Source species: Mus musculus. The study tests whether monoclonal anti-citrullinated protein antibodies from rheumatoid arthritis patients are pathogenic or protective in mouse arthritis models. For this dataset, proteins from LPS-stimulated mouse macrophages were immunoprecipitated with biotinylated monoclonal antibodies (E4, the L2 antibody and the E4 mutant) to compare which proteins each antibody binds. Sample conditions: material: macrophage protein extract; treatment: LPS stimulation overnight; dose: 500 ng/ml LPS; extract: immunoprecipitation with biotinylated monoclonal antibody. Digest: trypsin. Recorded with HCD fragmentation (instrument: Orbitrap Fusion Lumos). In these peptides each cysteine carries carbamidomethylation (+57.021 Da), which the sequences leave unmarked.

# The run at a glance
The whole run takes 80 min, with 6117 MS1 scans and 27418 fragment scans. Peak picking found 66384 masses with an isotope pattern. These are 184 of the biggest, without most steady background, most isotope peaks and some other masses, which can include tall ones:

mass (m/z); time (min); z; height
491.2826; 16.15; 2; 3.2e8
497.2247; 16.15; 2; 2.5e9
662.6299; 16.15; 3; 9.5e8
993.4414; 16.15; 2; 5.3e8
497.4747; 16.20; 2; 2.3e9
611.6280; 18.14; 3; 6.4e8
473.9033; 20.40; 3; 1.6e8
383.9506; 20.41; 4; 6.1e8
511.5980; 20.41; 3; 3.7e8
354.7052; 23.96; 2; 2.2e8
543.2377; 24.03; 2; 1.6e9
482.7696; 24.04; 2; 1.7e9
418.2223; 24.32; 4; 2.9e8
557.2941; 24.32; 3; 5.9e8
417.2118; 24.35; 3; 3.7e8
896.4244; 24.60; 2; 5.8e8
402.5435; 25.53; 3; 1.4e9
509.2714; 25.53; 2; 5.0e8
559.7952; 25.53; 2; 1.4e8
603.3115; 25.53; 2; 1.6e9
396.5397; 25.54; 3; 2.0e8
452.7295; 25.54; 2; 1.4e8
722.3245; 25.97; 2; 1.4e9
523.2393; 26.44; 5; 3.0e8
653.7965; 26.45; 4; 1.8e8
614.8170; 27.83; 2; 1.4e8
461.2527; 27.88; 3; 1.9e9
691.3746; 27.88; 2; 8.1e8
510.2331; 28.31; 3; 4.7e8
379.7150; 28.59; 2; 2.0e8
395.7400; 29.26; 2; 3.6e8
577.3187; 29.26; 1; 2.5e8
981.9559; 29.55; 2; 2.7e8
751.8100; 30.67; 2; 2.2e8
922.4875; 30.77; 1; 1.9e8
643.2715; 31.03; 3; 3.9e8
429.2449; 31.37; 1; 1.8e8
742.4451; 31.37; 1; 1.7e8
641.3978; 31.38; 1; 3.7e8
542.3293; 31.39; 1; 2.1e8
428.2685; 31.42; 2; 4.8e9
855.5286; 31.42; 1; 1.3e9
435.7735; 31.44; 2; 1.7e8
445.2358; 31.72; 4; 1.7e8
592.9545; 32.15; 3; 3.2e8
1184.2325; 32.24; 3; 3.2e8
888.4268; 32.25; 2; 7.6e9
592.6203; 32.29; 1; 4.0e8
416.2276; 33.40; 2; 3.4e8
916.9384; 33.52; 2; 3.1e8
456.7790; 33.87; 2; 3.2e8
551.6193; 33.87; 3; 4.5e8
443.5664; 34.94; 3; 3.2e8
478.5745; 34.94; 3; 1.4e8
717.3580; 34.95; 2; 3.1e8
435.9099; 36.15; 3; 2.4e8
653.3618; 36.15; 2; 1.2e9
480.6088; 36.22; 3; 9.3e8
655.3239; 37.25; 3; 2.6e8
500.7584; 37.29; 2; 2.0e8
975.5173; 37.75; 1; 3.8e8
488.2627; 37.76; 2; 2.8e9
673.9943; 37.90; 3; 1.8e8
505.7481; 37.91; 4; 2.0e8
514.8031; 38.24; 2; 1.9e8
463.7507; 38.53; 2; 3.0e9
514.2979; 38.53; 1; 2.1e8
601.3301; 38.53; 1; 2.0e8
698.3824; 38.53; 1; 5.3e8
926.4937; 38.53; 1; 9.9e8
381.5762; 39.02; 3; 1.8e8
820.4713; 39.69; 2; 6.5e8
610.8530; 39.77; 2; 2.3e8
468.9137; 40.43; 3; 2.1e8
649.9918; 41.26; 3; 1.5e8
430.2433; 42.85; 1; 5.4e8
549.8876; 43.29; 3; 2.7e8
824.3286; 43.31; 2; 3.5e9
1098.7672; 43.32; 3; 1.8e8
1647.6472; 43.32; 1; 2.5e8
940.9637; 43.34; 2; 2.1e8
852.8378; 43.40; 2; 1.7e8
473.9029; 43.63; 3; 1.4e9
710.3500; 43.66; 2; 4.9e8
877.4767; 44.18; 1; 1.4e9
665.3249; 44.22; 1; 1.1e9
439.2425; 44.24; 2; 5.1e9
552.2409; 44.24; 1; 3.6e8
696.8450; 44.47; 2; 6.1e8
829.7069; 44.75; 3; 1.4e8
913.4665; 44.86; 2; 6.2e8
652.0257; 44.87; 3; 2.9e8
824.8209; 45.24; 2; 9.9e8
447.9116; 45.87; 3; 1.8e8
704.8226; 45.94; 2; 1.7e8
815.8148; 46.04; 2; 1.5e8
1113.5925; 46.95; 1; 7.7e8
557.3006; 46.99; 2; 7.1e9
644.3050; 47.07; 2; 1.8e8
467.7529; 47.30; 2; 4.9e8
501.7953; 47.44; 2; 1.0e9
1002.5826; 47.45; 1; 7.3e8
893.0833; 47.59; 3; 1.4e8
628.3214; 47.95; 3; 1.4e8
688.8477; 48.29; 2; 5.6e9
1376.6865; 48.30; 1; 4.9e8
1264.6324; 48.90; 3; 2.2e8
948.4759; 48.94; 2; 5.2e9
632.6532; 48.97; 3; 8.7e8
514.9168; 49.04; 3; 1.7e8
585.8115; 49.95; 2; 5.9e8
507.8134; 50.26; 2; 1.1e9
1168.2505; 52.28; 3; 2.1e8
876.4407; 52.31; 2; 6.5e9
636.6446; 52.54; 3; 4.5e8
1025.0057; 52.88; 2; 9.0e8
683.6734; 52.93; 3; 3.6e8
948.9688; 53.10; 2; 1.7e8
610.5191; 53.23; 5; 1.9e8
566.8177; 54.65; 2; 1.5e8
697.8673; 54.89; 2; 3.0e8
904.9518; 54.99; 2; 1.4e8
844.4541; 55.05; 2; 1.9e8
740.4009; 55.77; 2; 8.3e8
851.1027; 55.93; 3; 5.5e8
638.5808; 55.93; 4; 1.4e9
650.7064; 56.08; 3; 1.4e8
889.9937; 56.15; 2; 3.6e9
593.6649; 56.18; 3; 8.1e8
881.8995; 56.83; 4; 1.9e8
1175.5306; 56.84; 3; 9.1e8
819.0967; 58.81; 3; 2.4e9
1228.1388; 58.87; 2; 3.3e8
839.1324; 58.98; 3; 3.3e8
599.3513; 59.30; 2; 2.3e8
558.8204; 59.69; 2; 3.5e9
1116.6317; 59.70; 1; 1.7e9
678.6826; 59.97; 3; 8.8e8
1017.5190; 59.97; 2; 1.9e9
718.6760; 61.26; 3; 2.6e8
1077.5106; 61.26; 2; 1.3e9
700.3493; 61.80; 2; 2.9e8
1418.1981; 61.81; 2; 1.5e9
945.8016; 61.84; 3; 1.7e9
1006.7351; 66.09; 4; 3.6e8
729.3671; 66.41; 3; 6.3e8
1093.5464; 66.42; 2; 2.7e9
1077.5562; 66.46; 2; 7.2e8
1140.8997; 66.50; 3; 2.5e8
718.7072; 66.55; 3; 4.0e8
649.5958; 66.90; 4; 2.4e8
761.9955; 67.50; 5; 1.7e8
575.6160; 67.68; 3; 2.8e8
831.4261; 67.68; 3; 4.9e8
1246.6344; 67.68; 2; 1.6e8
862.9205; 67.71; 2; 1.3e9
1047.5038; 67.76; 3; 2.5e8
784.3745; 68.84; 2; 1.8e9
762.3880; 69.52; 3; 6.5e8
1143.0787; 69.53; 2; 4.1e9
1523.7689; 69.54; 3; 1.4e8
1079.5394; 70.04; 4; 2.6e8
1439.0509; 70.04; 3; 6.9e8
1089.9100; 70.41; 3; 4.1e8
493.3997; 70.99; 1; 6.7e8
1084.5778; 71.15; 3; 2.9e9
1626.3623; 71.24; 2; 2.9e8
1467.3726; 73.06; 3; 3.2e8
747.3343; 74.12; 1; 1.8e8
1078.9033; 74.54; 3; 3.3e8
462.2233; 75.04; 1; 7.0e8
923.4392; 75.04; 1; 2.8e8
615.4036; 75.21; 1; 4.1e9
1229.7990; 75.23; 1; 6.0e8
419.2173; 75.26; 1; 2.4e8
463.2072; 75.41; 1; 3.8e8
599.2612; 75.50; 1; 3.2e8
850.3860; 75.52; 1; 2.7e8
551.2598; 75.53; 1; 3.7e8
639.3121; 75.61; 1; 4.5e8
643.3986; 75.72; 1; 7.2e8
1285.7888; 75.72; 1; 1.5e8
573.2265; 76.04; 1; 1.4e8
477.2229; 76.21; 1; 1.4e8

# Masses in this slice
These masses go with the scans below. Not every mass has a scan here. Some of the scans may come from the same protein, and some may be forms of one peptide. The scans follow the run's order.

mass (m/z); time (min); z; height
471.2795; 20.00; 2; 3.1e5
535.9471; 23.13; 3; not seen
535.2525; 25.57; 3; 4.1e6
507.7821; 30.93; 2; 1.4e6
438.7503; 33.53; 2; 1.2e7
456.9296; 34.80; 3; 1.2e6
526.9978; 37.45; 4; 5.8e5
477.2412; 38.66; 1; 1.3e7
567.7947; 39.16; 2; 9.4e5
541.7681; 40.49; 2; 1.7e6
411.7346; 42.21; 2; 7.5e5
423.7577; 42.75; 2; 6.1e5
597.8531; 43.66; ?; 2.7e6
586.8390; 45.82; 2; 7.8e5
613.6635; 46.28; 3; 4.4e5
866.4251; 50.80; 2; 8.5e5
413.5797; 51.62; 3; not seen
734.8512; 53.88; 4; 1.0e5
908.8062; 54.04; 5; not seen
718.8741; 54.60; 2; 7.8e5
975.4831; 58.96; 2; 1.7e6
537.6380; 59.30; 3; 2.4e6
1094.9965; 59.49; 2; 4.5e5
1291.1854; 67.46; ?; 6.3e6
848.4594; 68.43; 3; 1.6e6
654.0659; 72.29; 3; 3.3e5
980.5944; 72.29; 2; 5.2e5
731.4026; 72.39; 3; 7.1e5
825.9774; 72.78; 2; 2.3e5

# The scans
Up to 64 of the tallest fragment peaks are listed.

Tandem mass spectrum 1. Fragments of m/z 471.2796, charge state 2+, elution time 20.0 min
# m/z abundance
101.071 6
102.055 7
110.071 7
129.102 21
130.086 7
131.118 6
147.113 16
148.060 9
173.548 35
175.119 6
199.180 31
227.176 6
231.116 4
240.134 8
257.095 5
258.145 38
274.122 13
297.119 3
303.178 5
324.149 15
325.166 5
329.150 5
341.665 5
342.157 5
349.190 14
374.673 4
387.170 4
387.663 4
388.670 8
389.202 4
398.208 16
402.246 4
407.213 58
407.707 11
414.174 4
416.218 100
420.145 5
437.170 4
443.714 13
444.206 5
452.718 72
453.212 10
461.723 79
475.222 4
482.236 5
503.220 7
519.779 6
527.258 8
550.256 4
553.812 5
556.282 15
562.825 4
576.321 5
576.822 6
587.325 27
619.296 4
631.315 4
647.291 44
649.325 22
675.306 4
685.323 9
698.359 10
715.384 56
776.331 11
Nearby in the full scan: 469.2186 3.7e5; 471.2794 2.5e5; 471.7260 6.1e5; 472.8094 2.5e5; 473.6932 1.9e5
Candidate: LIQGQVQR
Confidence: 0.98
Source protein: 3'-5' exoribonuclease HELZ2 (Helz2, E9QAM5)
Peak annotations:
imm Q	101.071
y1	175.119
a2	199.180
b2	227.176
y2	303.178
y3	402.246
y5	587.325
y6-NH3	698.359
y6	715.384

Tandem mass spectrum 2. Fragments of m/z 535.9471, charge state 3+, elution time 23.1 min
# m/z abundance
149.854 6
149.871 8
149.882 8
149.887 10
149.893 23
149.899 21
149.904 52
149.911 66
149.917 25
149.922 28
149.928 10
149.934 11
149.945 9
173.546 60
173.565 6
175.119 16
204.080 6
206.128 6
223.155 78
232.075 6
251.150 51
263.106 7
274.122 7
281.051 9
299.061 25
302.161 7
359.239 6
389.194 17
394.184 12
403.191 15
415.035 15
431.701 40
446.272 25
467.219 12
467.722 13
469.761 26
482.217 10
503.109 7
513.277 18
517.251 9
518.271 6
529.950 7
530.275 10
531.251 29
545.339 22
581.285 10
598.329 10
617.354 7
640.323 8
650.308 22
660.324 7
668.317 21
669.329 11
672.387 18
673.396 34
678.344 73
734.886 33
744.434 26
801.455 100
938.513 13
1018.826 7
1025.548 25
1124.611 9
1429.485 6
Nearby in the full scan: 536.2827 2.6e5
Candidate: HICAVSHGAQVSALR
Confidence: 0.99
Source protein: 3'-5' exoribonuclease HELZ2 (Helz2, E9QAM5)
Peak annotations:
y1	175.119
int CA-CO	204.080
a2	223.155
int CA	232.075
b2	251.150
int IC	274.122
y3	359.239
b7-H2O(2+)	394.184
b7(2+)	403.191
b8(2+)	431.701
y4	446.272
b9(2+)	467.219
b9(2+) iso1	467.722
y9(2+)	469.761
b4	482.217
y10(2+)	513.277
precursor-NH3(3+)	530.275
b10(2+)	531.251
y5	545.339
b5	581.285
y12(2+)	598.329
a6	640.323
b6-H2O	650.308
b6	668.317
y6	673.396
y13(2+)	678.344
y14(2+)	734.886
y7	744.434
y8	801.455
y9	938.513
y10	1025.548
y11	1124.611

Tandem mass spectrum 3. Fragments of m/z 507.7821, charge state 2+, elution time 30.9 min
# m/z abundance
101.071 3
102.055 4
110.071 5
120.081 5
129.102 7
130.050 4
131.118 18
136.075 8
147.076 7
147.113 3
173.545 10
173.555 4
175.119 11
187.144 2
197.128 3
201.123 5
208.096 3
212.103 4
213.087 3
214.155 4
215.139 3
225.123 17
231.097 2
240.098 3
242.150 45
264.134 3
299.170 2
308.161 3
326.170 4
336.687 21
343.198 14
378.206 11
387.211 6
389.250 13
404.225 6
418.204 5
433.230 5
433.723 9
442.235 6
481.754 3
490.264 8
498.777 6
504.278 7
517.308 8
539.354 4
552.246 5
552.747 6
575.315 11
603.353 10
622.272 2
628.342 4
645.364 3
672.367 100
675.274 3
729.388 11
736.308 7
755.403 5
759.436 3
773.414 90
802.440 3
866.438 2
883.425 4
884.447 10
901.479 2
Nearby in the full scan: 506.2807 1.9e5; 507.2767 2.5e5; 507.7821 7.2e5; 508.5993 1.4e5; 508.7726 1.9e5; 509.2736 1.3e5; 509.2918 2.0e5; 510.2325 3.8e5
Candidate: LQTPADTIR
Confidence: 0.99
Source protein: 3'-5' exoribonuclease HELZ2 (Helz2, E9QAM5)
Peak annotations:
imm Q	101.071
y1	175.119
int TI-CO	187.144
int TI-H2O	197.128
a2	214.155
int TI	215.139
b2-NH3	225.123
b2	242.150
b3-NH3	326.170
y6(2+)	336.687
b3	343.198
y7-H2O(2+)	378.206
y7(2+)	387.211
y3	389.250
y8-H2O(2+)	442.235
precursor-H2O(2+)	498.777
y4	504.278
y5	575.315
y6	672.367
y7-H2O	755.403
y7	773.414
y8-NH3	884.447
y8	901.479

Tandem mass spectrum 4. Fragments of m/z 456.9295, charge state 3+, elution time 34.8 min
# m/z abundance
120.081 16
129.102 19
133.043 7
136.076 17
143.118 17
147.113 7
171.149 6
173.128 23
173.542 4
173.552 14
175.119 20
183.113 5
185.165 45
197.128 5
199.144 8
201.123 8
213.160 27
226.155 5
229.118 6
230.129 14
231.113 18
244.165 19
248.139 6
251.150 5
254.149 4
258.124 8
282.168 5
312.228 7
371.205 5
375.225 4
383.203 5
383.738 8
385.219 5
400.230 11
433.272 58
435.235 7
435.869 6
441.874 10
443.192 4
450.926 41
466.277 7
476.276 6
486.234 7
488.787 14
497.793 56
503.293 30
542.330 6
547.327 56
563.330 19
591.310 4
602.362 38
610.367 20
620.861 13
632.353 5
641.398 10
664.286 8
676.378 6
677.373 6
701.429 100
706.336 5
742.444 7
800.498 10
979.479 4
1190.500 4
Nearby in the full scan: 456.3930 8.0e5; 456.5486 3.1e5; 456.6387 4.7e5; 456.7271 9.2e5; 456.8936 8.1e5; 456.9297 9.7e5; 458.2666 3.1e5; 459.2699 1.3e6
Candidate: QFVEVRPLPQR
Confidence: 0.99
Source protein: 3'-5' exoribonuclease HELZ2 (Helz2, E9QAM5)
Peak annotations:
imm F	120.081
y1	175.119
a2	248.139
b2-H2O	258.124
b6-H2O(2+)	371.205
y6-NH3(2+)	375.225
y3-NH3	383.203
y6(2+)	383.738
int EVR	385.219
y3	400.230
y7(2+)	433.272
precursor-H2O(3+)	450.926
b8-H2O(2+)	476.276
b4-H2O	486.234
y8-H2O(2+)	488.787
y8(2+)	497.793
y9(2+)	547.327
y5	610.367
y10(2+)	620.861

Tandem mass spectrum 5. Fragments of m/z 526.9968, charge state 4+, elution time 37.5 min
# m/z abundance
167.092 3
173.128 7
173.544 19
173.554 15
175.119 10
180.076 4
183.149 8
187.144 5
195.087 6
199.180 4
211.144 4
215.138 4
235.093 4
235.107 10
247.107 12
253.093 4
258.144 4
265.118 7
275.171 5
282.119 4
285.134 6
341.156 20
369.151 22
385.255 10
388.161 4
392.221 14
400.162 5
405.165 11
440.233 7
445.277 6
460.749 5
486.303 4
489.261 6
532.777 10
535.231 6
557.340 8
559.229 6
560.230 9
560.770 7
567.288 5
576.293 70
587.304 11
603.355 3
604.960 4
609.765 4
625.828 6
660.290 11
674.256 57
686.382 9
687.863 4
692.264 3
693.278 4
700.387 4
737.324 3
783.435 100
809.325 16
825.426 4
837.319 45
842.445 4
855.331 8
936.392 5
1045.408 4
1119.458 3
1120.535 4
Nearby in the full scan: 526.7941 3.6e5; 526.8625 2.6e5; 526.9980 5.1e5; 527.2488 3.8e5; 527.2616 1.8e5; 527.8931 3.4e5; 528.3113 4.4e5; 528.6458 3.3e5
Candidate: EYFHDYVSSGHPEATPLR
Confidence: 0.99
Source protein: 3'-5' exoribonuclease HELZ2 (Helz2, E9QAM5)
Peak annotations:
int GH-CO	167.092
y1	175.119
int PL-CO	183.149
int GH	195.087
int PL	211.144
int HD	253.093
a2	265.118
int SGH	282.119
int FH	285.134
int SSGH	369.151
y3	385.255
y7(2+)	392.221
int FHD	400.162
y8(2+)	460.749
y4	486.303
y9(2+)	489.261
y10(2+)	532.777
y5	557.340
b4-H2O	559.229
y11-H2O(2+)	567.288
y11(2+)	576.293
y16(3+)	604.960
y12(2+)	625.828
b5-H2O	674.256
y6	686.382
b5	692.264
y7	783.435
b6-H2O	837.319
b6	855.331
b7-H2O	936.392

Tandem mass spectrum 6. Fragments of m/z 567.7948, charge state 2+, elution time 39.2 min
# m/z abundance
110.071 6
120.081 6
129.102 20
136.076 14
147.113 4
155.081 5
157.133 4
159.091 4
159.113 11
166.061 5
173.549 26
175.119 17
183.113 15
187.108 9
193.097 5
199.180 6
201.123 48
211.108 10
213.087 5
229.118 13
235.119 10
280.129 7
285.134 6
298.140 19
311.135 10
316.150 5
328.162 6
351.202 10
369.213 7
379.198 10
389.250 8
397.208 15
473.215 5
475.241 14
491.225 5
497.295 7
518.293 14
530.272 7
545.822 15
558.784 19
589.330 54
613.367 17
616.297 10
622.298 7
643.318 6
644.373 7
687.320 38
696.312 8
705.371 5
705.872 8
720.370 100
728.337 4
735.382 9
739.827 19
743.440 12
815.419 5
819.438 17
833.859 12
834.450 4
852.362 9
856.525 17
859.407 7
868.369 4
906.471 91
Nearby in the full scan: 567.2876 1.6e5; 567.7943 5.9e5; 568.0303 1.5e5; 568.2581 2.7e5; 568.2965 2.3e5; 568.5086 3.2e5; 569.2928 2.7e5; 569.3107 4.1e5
Candidate: EVSVMAETIR
Confidence: 0.99
Source protein: 3'-5' exoribonuclease HELZ2 (Helz2, E9QAM5)
Peak annotations:
int VS-CO	159.113
y1	175.119
int VS	187.108
a2	201.123
b2-H2O	211.108
b2	229.118
b3-H2O	298.140
b3	316.150
y3	389.250
b4-H2O	397.208
y4	518.293
precursor-H2O(2+)	558.784
y5	589.330
y6	720.370
y7	819.438
y8	906.471

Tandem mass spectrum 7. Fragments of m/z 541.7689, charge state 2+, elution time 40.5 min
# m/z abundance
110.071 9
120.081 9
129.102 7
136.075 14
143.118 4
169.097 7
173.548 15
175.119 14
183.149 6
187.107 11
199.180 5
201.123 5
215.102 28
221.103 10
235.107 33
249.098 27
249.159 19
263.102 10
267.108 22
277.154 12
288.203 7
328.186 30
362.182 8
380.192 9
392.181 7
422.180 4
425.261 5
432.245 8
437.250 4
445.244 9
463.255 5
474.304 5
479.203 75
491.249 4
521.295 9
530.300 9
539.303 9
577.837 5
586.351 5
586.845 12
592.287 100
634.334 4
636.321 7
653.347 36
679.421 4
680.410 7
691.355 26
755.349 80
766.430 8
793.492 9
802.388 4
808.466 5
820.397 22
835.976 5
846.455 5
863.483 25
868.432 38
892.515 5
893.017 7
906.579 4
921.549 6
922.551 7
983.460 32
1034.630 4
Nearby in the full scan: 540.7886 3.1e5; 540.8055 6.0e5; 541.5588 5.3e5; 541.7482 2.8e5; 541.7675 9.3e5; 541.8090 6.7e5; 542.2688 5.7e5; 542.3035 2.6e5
Candidate: VDLYLGCSR
Confidence: 0.99
Source protein: 3'-5' exoribonuclease HELZ2 (Helz2, E9QAM5)
Peak annotations:
imm Y	136.075
y1	175.119
a2	187.107
b2	215.102
int LY-CO	249.159
int LY	277.154
b3	328.186
int DLY	392.181
y3	422.180
a4	463.255
y4	479.203
b4	491.249
y5	592.287
y6	755.349
y7	868.432
y8	983.460

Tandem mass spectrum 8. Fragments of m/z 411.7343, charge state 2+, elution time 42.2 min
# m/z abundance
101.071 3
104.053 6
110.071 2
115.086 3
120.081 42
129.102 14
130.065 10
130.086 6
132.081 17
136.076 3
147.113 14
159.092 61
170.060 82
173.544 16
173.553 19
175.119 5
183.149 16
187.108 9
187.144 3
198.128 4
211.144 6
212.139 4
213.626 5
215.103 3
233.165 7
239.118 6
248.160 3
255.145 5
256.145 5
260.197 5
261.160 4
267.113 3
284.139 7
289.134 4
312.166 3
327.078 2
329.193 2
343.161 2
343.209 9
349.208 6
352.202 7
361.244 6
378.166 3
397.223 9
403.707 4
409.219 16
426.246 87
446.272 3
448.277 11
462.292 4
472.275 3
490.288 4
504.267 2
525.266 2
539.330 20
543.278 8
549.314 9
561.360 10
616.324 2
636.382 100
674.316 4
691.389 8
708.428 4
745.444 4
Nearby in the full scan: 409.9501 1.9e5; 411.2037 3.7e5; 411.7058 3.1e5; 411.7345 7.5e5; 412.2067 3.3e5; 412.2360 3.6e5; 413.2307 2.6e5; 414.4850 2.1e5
Candidate: WPIPGPR
Confidence: 0.99
Source protein: 3'-5' exoribonuclease HELZ2 (Helz2, E9QAM5)
Peak annotations:
imm W	159.092
y1	175.119
int PI-CO	183.149
int PI	211.144
y4(2+)	213.626
y2-NH3	255.145
a2	256.145
b2	284.139
y3-NH3	312.166
y3	329.193
b3	397.223
y4-NH3	409.219
y4	426.246
y5	539.330
y6	636.382

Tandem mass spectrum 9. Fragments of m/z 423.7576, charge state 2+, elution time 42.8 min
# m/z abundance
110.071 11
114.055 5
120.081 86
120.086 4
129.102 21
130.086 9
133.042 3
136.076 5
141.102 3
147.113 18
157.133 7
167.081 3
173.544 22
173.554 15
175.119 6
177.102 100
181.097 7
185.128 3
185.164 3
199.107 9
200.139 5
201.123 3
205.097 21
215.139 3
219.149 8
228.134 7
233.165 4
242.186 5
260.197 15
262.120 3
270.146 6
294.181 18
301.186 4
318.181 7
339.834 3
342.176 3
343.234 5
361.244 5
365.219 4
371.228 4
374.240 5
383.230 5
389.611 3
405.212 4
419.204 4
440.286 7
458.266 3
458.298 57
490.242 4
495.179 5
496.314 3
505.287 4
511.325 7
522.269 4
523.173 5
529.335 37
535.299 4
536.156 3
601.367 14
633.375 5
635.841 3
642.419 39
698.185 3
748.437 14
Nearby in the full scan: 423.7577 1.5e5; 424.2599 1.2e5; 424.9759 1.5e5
Candidate: GFLAPTLK
Confidence: 0.99
Source protein: 3'-5' exoribonuclease HELZ2 (Helz2, E9QAM5)
Peak annotations:
imm F	120.081
y1-H2O	129.102
y1-NH3	130.086
y1	147.113
int LA-CO	157.133
a2	177.102
int PT-H2O	181.097
int LA	185.128
int PT	199.107
b2	205.097
int TL	215.139
y2-H2O	242.186
y2	260.197
int APT	270.146
b3	318.181
y3-H2O	343.234
y3	361.244
int LAPT	383.230
y4-H2O	440.286
y4	458.298
y5-H2O	511.325
y5	529.335
y6	642.419

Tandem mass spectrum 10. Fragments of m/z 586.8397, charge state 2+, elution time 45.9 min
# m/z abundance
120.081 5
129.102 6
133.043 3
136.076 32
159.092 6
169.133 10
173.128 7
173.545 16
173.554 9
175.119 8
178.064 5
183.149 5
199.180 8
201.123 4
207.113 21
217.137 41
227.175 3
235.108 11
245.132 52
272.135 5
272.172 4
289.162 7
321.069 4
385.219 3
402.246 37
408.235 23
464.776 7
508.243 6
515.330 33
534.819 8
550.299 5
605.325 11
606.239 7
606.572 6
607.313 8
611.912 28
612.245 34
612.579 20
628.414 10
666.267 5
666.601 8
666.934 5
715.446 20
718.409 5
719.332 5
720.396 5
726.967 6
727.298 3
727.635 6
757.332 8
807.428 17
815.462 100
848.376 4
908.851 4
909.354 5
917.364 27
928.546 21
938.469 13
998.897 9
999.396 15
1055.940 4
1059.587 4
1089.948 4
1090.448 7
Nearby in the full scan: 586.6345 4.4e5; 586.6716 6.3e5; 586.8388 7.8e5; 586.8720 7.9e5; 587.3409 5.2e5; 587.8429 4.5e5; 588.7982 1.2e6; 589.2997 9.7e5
Candidate: IMIPINGSVTK
Confidence: 0.99
Source protein: 3'-5' exoribonuclease HELZ2 (Helz2, E9QAM5)
Peak annotations:
y1-H2O	129.102
a2	217.137
b2	245.132
y8(2+)	408.235
y9(2+)	464.776
y6	605.325
y7	718.409
y8	815.462
y9	928.546
y10	1059.587

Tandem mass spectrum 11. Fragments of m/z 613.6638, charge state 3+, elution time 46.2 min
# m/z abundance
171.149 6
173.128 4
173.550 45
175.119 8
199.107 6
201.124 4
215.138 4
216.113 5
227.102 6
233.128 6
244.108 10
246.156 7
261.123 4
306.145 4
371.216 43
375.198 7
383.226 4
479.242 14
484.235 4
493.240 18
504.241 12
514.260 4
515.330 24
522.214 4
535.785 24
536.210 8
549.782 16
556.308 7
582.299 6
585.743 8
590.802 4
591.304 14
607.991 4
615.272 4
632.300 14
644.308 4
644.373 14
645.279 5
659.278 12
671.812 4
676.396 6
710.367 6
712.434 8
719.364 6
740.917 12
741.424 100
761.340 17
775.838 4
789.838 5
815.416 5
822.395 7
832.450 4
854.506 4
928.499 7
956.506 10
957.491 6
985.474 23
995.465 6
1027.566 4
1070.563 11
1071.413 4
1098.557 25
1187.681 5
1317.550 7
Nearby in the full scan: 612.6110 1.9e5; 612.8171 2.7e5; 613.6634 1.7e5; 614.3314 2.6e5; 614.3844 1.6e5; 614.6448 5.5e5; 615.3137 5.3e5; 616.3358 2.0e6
Candidate: DDKERPPFIPEGVIAR
Confidence: 0.99
Source protein: GTP-binding protein 4 (Gtpbp4, Q99ME9)
Peak annotations:
y1	175.119
int PE-CO	199.107
int PE	227.102
y2	246.156
y7(2+)	371.216
b8-H2O(2+)	484.235
b8(2+)	493.240
y5	515.330
b9(2+)	549.782
precursor-NH3(3+)	607.991
y6	644.373
y12(2+)	676.396
y13(2+)	740.917
y7	741.424
y8	854.506
b8	985.474
a9	1070.563
b9	1098.557

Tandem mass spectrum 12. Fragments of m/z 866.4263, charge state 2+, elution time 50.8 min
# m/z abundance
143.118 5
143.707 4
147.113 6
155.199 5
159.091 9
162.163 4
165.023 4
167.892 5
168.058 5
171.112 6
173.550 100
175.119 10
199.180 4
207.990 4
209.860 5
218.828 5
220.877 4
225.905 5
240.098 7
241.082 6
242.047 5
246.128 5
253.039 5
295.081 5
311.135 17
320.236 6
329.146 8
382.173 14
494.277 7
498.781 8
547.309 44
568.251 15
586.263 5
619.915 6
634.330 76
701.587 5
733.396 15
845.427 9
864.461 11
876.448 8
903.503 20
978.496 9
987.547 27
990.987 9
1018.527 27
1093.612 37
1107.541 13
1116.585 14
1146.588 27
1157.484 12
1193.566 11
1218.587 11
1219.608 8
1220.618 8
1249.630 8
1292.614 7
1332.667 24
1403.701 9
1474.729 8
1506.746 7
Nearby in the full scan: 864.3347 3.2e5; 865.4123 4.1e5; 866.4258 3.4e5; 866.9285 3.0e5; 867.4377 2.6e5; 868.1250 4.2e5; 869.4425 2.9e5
Candidate: EQAAWQDGLVPYQAR
Confidence: 0.99
Source protein: 3'-5' exoribonuclease HELZ2 (Helz2, E9QAM5)
Peak annotations:
imm W	159.091
y1	175.119
b2-H2O	240.098
b2-NH3	241.082
b3-H2O	311.135
b3	329.146
b4-H2O	382.173
b5-H2O	568.251
b5	586.263
y5	634.330
y6	733.396
y8	903.503
y9	1018.527
y10	1146.588
y11	1332.667
y12	1403.701
y13	1474.729

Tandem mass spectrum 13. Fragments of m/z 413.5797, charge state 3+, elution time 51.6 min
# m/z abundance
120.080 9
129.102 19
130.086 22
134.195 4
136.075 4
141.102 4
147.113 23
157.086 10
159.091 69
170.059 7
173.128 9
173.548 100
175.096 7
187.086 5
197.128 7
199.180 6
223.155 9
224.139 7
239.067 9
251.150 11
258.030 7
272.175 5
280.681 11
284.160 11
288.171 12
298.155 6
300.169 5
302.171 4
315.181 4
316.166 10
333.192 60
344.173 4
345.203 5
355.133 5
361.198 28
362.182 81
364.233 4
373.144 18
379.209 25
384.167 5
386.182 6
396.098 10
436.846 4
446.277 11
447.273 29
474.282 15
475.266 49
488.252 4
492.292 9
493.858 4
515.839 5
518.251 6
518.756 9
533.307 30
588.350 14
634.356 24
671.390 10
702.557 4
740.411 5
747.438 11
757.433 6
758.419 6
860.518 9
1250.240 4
Candidate: QLHLLTSLWK
Confidence: 0.99
Source protein: 3'-5' exoribonuclease HELZ2 (Helz2, E9QAM5)
Peak annotations:
y1-H2O	129.102
y1-NH3	130.086
y1	147.113
imm W	159.091
int LH-CO	223.155
b2-H2O	224.139
int LH	251.150
int LW-CO	272.175
int LTS-H2O	284.160
int LW	300.169
int LTS	302.171
y2-H2O	315.181
y2-NH3	316.166
y2	333.192
b6-NH3(2+)	345.203
b3-H2O	361.198
b3-NH3	362.182
int LHL	364.233
b3	379.209
y3	446.277
b4-H2O	474.282
b4-NH3	475.266
int TSLW	488.252
b4	492.292
y4	533.307
b5-NH3	588.350
y5	634.356
y6	747.438
y7	860.518

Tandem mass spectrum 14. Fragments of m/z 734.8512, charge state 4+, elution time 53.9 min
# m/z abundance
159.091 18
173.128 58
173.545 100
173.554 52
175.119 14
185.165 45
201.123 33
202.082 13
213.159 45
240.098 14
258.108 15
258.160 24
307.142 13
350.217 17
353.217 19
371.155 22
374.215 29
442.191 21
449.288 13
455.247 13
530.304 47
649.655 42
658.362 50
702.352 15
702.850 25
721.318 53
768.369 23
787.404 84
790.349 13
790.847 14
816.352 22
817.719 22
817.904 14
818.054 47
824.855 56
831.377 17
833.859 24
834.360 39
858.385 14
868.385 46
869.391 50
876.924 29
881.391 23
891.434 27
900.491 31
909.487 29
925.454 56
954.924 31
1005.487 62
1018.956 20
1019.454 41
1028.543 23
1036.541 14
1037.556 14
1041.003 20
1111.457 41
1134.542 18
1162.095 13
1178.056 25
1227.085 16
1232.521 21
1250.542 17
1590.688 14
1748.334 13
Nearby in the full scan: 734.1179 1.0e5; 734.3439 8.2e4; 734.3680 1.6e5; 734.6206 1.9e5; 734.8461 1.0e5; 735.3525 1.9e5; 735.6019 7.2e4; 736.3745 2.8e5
Candidate: ECIEHHSAFPEELSLEQIEQGVAQR
Confidence: 0.90
Source protein: 3'-5' exoribonuclease HELZ2 (Helz2, E9QAM5)
Peak annotations:
y1	175.119
b9(3+)	371.155
y3	374.215
y5	530.304
y6	658.362
y7	787.404
b13(2+)	790.349
b13(2+) iso1	790.847
b14-H2O(2+)	824.855
b14(2+)	833.859
b14(2+) iso1	834.360
b15-H2O(2+)	881.391
y8	900.491
b16(2+)	954.924
b17(2+)	1018.956
b17(2+) iso1	1019.454
y9	1028.543
b9	1111.457

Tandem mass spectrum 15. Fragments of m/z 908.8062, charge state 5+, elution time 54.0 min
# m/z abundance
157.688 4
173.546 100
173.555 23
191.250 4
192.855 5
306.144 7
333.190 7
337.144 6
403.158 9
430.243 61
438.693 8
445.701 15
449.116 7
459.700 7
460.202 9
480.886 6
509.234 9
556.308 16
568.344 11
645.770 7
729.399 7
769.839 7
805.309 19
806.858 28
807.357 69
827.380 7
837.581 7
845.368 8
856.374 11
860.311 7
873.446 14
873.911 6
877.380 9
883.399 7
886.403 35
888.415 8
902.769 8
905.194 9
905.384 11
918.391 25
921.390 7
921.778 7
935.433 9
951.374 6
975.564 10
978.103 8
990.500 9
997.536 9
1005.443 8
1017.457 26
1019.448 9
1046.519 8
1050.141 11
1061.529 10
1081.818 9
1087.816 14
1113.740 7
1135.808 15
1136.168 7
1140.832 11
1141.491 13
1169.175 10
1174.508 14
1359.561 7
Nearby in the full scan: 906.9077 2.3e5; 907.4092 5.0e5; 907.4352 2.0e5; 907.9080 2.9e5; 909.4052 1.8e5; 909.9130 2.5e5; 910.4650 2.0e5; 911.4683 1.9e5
Candidate: LYCHACLVTCNSQEAFENHCSSLEHAQMVAFDQAVPWK with an M+2 precursor
Confidence: 0.55
Source protein: 3'-5' exoribonuclease HELZ2 (Helz2, E9QAM5), if the peptide is right
Peak annotations:
y2	333.190
b6(2+)	403.158
y3	430.243
b7(2+)	459.700
b7(2+) iso1	460.202
b8(2+)	509.234
b6	805.309
b7	918.391
y8	990.500
b8	1017.457
y9	1061.529
y29(3+)	1140.832
y30(3+)	1174.508

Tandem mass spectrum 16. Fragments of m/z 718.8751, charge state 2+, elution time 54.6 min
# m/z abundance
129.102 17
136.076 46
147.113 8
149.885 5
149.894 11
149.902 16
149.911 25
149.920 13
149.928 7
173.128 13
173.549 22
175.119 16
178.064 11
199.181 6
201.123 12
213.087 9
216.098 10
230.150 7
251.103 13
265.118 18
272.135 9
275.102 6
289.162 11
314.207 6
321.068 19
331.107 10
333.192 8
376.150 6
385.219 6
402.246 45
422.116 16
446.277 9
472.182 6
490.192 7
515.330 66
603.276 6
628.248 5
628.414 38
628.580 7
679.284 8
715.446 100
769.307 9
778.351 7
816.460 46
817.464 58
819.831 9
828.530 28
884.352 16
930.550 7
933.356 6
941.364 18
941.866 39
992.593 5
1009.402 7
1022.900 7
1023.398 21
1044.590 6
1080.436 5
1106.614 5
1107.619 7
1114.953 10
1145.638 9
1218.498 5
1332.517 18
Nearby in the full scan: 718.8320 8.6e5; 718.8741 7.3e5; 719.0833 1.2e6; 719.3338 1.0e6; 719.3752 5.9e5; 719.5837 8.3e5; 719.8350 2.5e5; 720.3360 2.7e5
Candidate: EYTNLPSSVLWK
Confidence: 0.90
Source protein: 3'-5' exoribonuclease HELZ2 (Helz2, E9QAM5)
Peak annotations:
y1-H2O	129.102
imm Y	136.076
y1	147.113
a2	265.118
b2-H2O	275.102
y2	333.192
b3-H2O	376.150
y3	446.277
b4-H2O	490.192
b5-H2O	603.276
y7	816.460
Likely also present: CCTKPESERMPCTEDYLSLILNR (4+), giving y1 175.119, y2 289.162, b2 321.068, y3 402.246, b3 422.116, y4 515.330, y5 628.414, y6 715.446, y7 828.530, y9 1106.614

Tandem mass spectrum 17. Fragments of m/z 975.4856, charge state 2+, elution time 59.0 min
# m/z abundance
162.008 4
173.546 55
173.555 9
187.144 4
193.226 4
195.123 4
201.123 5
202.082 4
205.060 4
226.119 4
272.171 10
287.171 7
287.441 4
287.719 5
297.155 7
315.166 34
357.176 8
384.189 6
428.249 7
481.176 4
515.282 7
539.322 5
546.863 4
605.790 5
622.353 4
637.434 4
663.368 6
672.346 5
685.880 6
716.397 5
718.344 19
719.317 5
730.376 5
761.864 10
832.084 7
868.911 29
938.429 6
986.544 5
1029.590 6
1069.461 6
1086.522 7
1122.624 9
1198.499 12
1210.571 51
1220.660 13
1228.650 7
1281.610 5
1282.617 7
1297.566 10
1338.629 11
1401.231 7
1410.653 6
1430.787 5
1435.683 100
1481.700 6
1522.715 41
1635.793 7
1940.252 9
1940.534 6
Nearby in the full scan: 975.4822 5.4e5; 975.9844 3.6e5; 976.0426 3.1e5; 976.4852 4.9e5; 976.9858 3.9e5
Candidate: NSLLSPGAPTSEFFTEPR
Confidence: 0.90
Source protein: 3'-5' exoribonuclease HELZ2 (Helz2, E9QAM5)
Peak annotations:
int SL	201.123
b2	202.082
int PGA	226.119
y2	272.171
a3	287.171
b3-H2O	297.155
b3	315.166
int APTS	357.176
y3-NH3	384.189
b4	428.249
b5	515.282
y10(2+)	605.790
y13(2+)	718.344
y14(2+)	761.864
y10	1210.571
y11	1281.610
y11 iso1	1282.617
y12	1338.629
y13	1435.683
y14	1522.715
y15	1635.793

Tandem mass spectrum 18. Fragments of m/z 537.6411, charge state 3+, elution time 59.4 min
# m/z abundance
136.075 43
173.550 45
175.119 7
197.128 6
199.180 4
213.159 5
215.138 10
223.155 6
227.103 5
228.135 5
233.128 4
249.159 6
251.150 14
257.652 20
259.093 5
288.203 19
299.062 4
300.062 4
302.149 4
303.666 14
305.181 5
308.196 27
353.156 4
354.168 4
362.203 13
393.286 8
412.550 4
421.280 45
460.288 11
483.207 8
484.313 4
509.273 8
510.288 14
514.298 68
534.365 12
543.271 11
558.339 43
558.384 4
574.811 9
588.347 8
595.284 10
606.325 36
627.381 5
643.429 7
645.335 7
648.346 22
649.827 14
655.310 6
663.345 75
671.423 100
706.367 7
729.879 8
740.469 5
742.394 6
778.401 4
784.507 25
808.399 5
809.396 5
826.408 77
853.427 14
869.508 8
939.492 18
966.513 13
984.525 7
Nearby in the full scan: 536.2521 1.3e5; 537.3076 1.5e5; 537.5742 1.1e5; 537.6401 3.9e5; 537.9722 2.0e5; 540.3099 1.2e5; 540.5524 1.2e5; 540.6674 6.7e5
Candidate: HIPPLLIYGPFGTGK with an M+1 precursor
Confidence: 0.99
Source protein: 3'-5' exoribonuclease HELZ2 (Helz2, E9QAM5)
Peak annotations:
imm Y	136.075
a2	223.155
b2	251.150
int GPF	302.149
y6(2+)	303.666
y3	305.181
int IPP	308.196
y4	362.203
int IPPL	421.280
y5	509.273
int PPLLI	534.365
b5	558.339
y6	606.325
a6	643.429
y7-H2O	645.335
y7	663.345
b6	671.423
b7	784.507
y8-H2O	808.399
y8-H2O iso1	809.396
y8	826.408
y9	939.492

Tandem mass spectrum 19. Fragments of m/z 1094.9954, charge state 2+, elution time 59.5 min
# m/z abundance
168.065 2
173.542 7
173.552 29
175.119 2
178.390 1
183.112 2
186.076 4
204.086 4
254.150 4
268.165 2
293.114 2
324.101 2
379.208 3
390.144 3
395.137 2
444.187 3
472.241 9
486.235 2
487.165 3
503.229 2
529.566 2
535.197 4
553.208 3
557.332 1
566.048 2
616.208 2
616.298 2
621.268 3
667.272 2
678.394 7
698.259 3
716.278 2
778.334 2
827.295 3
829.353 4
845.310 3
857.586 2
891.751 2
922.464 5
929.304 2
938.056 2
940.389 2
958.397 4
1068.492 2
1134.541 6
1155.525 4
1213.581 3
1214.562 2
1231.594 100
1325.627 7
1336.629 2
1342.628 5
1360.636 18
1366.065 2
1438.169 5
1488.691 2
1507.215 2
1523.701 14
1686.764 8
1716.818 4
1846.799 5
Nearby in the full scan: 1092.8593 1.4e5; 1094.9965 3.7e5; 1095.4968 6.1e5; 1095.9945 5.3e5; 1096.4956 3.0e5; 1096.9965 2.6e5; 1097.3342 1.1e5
Candidate: LSAACYYEPPDEDSVLGFR
Confidence: 0.99
Source protein: 3'-5' exoribonuclease HELZ2 (Helz2, E9QAM5)
Peak annotations:
y1	175.119
b2-H2O	183.112
b3-H2O	254.150
int YE	293.114
int CY	324.101
y3	379.208
int SAAC	390.144
int ACY	395.137
int CYY	487.165
b5	503.229
int CYYE	616.208
y11(2+)	616.298
y6	678.394
b7	829.353
y8	922.464
b8-H2O	940.389
b8	958.397
y10	1134.541
y11-H2O	1213.581
y11-NH3	1214.562
y11	1231.594
y12-H2O	1342.628
y12	1360.636
y13	1523.701
y14	1686.764
y15	1846.799

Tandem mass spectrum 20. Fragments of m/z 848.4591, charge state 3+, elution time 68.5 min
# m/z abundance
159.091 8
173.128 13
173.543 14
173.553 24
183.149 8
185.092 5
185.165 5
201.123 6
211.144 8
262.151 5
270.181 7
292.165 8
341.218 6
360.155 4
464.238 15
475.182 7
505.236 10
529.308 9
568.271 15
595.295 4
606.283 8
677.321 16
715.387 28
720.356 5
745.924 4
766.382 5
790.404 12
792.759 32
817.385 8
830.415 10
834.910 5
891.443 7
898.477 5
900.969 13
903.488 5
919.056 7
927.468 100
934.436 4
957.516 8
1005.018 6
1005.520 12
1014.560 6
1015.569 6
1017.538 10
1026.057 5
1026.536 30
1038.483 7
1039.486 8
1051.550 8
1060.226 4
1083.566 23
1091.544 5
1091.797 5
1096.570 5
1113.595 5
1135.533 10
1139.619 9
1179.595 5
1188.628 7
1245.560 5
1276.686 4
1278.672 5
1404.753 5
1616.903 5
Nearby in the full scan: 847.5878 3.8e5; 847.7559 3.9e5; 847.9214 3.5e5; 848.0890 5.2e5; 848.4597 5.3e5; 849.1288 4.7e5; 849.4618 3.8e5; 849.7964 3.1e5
Candidate: YKLPSLALEFNQIVPDWGPISR
Confidence: 0.90
Source protein: 3'-5' exoribonuclease HELZ2 (Helz2, E9QAM5)
Peak annotations:
imm W	159.091
y2	262.151
b2	292.165
int QIV	341.218
y8(2+)	464.238
y5	529.308
y6	715.387
y7	830.415
y8	927.468
y9	1026.536
y10	1139.619
b11	1276.686
b12	1404.753
b14	1616.903

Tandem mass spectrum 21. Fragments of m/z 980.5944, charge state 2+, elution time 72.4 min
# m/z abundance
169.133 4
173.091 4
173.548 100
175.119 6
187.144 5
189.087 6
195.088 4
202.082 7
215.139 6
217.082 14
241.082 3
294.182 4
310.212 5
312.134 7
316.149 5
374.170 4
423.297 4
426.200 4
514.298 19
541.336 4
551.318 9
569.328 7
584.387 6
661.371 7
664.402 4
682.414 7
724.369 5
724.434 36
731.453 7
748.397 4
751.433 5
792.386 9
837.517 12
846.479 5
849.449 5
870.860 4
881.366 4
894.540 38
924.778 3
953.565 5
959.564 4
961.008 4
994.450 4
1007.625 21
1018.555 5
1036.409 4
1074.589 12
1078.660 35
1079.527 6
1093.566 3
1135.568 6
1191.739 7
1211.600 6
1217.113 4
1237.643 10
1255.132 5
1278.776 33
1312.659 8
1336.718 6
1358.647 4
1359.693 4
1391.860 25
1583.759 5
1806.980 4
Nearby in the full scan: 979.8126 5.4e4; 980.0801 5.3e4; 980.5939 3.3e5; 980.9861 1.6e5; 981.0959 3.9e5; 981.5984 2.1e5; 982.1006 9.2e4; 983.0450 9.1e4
Candidate: TASPLVISIALGLPIPEIR
Confidence: 0.99
Source protein: 3'-5' exoribonuclease HELZ2 (Helz2, E9QAM5)
Peak annotations:
b2	173.091
y1	175.119
int PLV	310.212
int PLVI	423.297
y4	514.298
a6	541.336
b6-H2O	551.318
b6	569.328
b7-H2O	664.402
b7	682.414
y6	724.434
b8-H2O	751.433
y7	837.517
y8	894.540
b10	953.565
y9	1007.625
y10	1078.660
y11	1191.739
y12	1278.776
y13	1391.860

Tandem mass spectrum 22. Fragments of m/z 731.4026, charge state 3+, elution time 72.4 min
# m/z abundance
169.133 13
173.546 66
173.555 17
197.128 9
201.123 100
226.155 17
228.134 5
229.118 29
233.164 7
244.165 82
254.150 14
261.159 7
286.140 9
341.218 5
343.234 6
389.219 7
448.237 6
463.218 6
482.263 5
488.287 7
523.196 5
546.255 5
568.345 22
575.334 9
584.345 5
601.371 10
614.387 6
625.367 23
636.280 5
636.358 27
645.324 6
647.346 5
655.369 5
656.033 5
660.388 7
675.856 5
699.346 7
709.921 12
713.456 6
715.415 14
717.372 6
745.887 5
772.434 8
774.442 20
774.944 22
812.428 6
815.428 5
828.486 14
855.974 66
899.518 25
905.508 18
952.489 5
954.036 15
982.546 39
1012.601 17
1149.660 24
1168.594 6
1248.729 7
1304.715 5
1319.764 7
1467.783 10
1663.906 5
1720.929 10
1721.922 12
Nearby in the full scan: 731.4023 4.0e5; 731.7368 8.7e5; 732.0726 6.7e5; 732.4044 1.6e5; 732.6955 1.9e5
Candidate: DLGPVYEVAVHIADVASLVPK
Confidence: 0.99
Source protein: 3'-5' exoribonuclease HELZ2 (Helz2, E9QAM5)
Peak annotations:
int PV-CO	169.133
int PV	197.128
a2	201.123
y2-H2O	226.155
b2	229.118
y2	244.165
int GPV	254.150
b3	286.140
y3	343.234
int YEVA	463.218
b5	482.263
y11(2+)	575.334
y6	614.387
y18(3+)	636.358
b6	645.324
b12(2+)	647.346
y19(3+)	655.369
y13(2+)	660.388
y14(2+)	709.921
y7	713.456
y15(2+)	774.442
y15(2+) iso1	774.944
y8	828.486
y16(2+)	855.974
y9	899.518
y17(2+)	905.508
y18(2+)	954.036
y19(2+)	982.546
y10	1012.601
y11	1149.660
y12	1248.729
y13	1319.764

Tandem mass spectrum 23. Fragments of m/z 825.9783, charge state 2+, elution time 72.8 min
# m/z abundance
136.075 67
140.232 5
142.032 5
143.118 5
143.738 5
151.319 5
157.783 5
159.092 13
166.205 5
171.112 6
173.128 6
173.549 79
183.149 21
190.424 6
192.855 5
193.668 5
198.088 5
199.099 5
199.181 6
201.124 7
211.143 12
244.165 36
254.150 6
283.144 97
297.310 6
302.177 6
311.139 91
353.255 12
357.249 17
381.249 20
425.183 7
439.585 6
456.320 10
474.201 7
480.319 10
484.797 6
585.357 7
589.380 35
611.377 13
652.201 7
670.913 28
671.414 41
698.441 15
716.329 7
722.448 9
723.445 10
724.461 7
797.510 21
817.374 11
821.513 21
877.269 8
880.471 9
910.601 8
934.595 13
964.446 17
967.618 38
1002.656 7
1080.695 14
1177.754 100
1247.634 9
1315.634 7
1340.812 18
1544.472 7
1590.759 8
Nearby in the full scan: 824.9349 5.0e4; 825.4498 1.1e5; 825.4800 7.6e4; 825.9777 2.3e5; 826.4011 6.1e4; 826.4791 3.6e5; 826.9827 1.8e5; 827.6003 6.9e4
Candidate: FYYPLGIVLEVLPK
Confidence: 0.99
Source protein: 3'-5' exoribonuclease HELZ2 (Helz2, E9QAM5)
Peak annotations:
imm Y	136.075
int LG-CO	143.118
int LG	171.112
int PL-CO	183.149
int PL	211.143
y2	244.165
a2	283.144
b2	311.139
y3	357.249
int PLGI	381.249
y4	456.320
b3	474.201
int PLGIV	480.319
y5	585.357
y11(2+)	589.380
y12(2+)	670.913
y12(2+) iso1	671.414
y6	698.441
y7	797.510
y8	910.601
y9	967.618
y10	1080.695
y11	1177.754
y12	1340.812

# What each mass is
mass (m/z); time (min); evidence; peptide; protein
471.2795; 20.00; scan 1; LIQGQVQR; Helz2
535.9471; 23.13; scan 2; HICAVSHGAQVSALR; Helz2
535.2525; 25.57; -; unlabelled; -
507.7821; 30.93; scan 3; LQTPADTIR; Helz2
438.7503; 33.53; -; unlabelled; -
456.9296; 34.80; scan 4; QFVEVRPLPQR; Helz2
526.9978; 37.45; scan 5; EYFHDYVSSGHPEATPLR; Helz2
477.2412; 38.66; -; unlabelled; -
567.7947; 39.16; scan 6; EVSVMAETIR; Helz2
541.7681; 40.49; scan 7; VDLYLGCSR; Helz2
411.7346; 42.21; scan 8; WPIPGPR; Helz2
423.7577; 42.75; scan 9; GFLAPTLK; Helz2
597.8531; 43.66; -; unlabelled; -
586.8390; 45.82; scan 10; IMIPINGSVTK; Helz2
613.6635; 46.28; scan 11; DDKERPPFIPEGVIAR; Gtpbp4
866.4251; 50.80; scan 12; EQAAWQDGLVPYQAR; Helz2
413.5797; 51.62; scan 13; QLHLLTSLWK; Helz2
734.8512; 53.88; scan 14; ECIEHHSAFPEELSLEQIEQGVAQR; Helz2
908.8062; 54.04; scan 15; LYCHACLVTCNSQEAFENHCSSLEHAQMVAFDQAVPWK with an M+2 precursor (uncertain); Helz2, if the peptide is right
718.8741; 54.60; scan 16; EYTNLPSSVLWK; Helz2
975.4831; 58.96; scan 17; NSLLSPGAPTSEFFTEPR; Helz2
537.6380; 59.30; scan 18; HIPPLLIYGPFGTGK with an M+1 precursor; Helz2
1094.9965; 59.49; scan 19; LSAACYYEPPDEDSVLGFR; Helz2
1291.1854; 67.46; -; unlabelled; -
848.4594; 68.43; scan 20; YKLPSLALEFNQIVPDWGPISR; Helz2
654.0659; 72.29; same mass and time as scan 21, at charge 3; TASPLVISIALGLPIPEIR; Helz2
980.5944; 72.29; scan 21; TASPLVISIALGLPIPEIR; Helz2
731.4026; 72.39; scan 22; DLGPVYEVAVHIADVASLVPK; Helz2
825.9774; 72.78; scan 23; FYYPLGIVLEVLPK; Helz2

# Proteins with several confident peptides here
- Scans 1, 2, 3, 4, 5, 6, 7, 8, 9, 10, 12, 13, 14, 16, 17, 18, 19, 20, 21, 22 and 23: 21 peptides of 3'-5' exoribonuclease HELZ2 (Helz2, E9QAM5). These scans cover residues 28-36, 145-153, 205-215, 373-387, 398-407, 564-585, 782-796, 831-848, 1075-1089, 1125-1142, 1180-1204, 1339-1350, 1448-1458, 1475-1482, 1509-1522, 1594-1614, 1734-1752, 1826-1835, 2125-2132, 2349-2367 and 2382-2388 of its 2947 residues. Scan 15 may belong here too.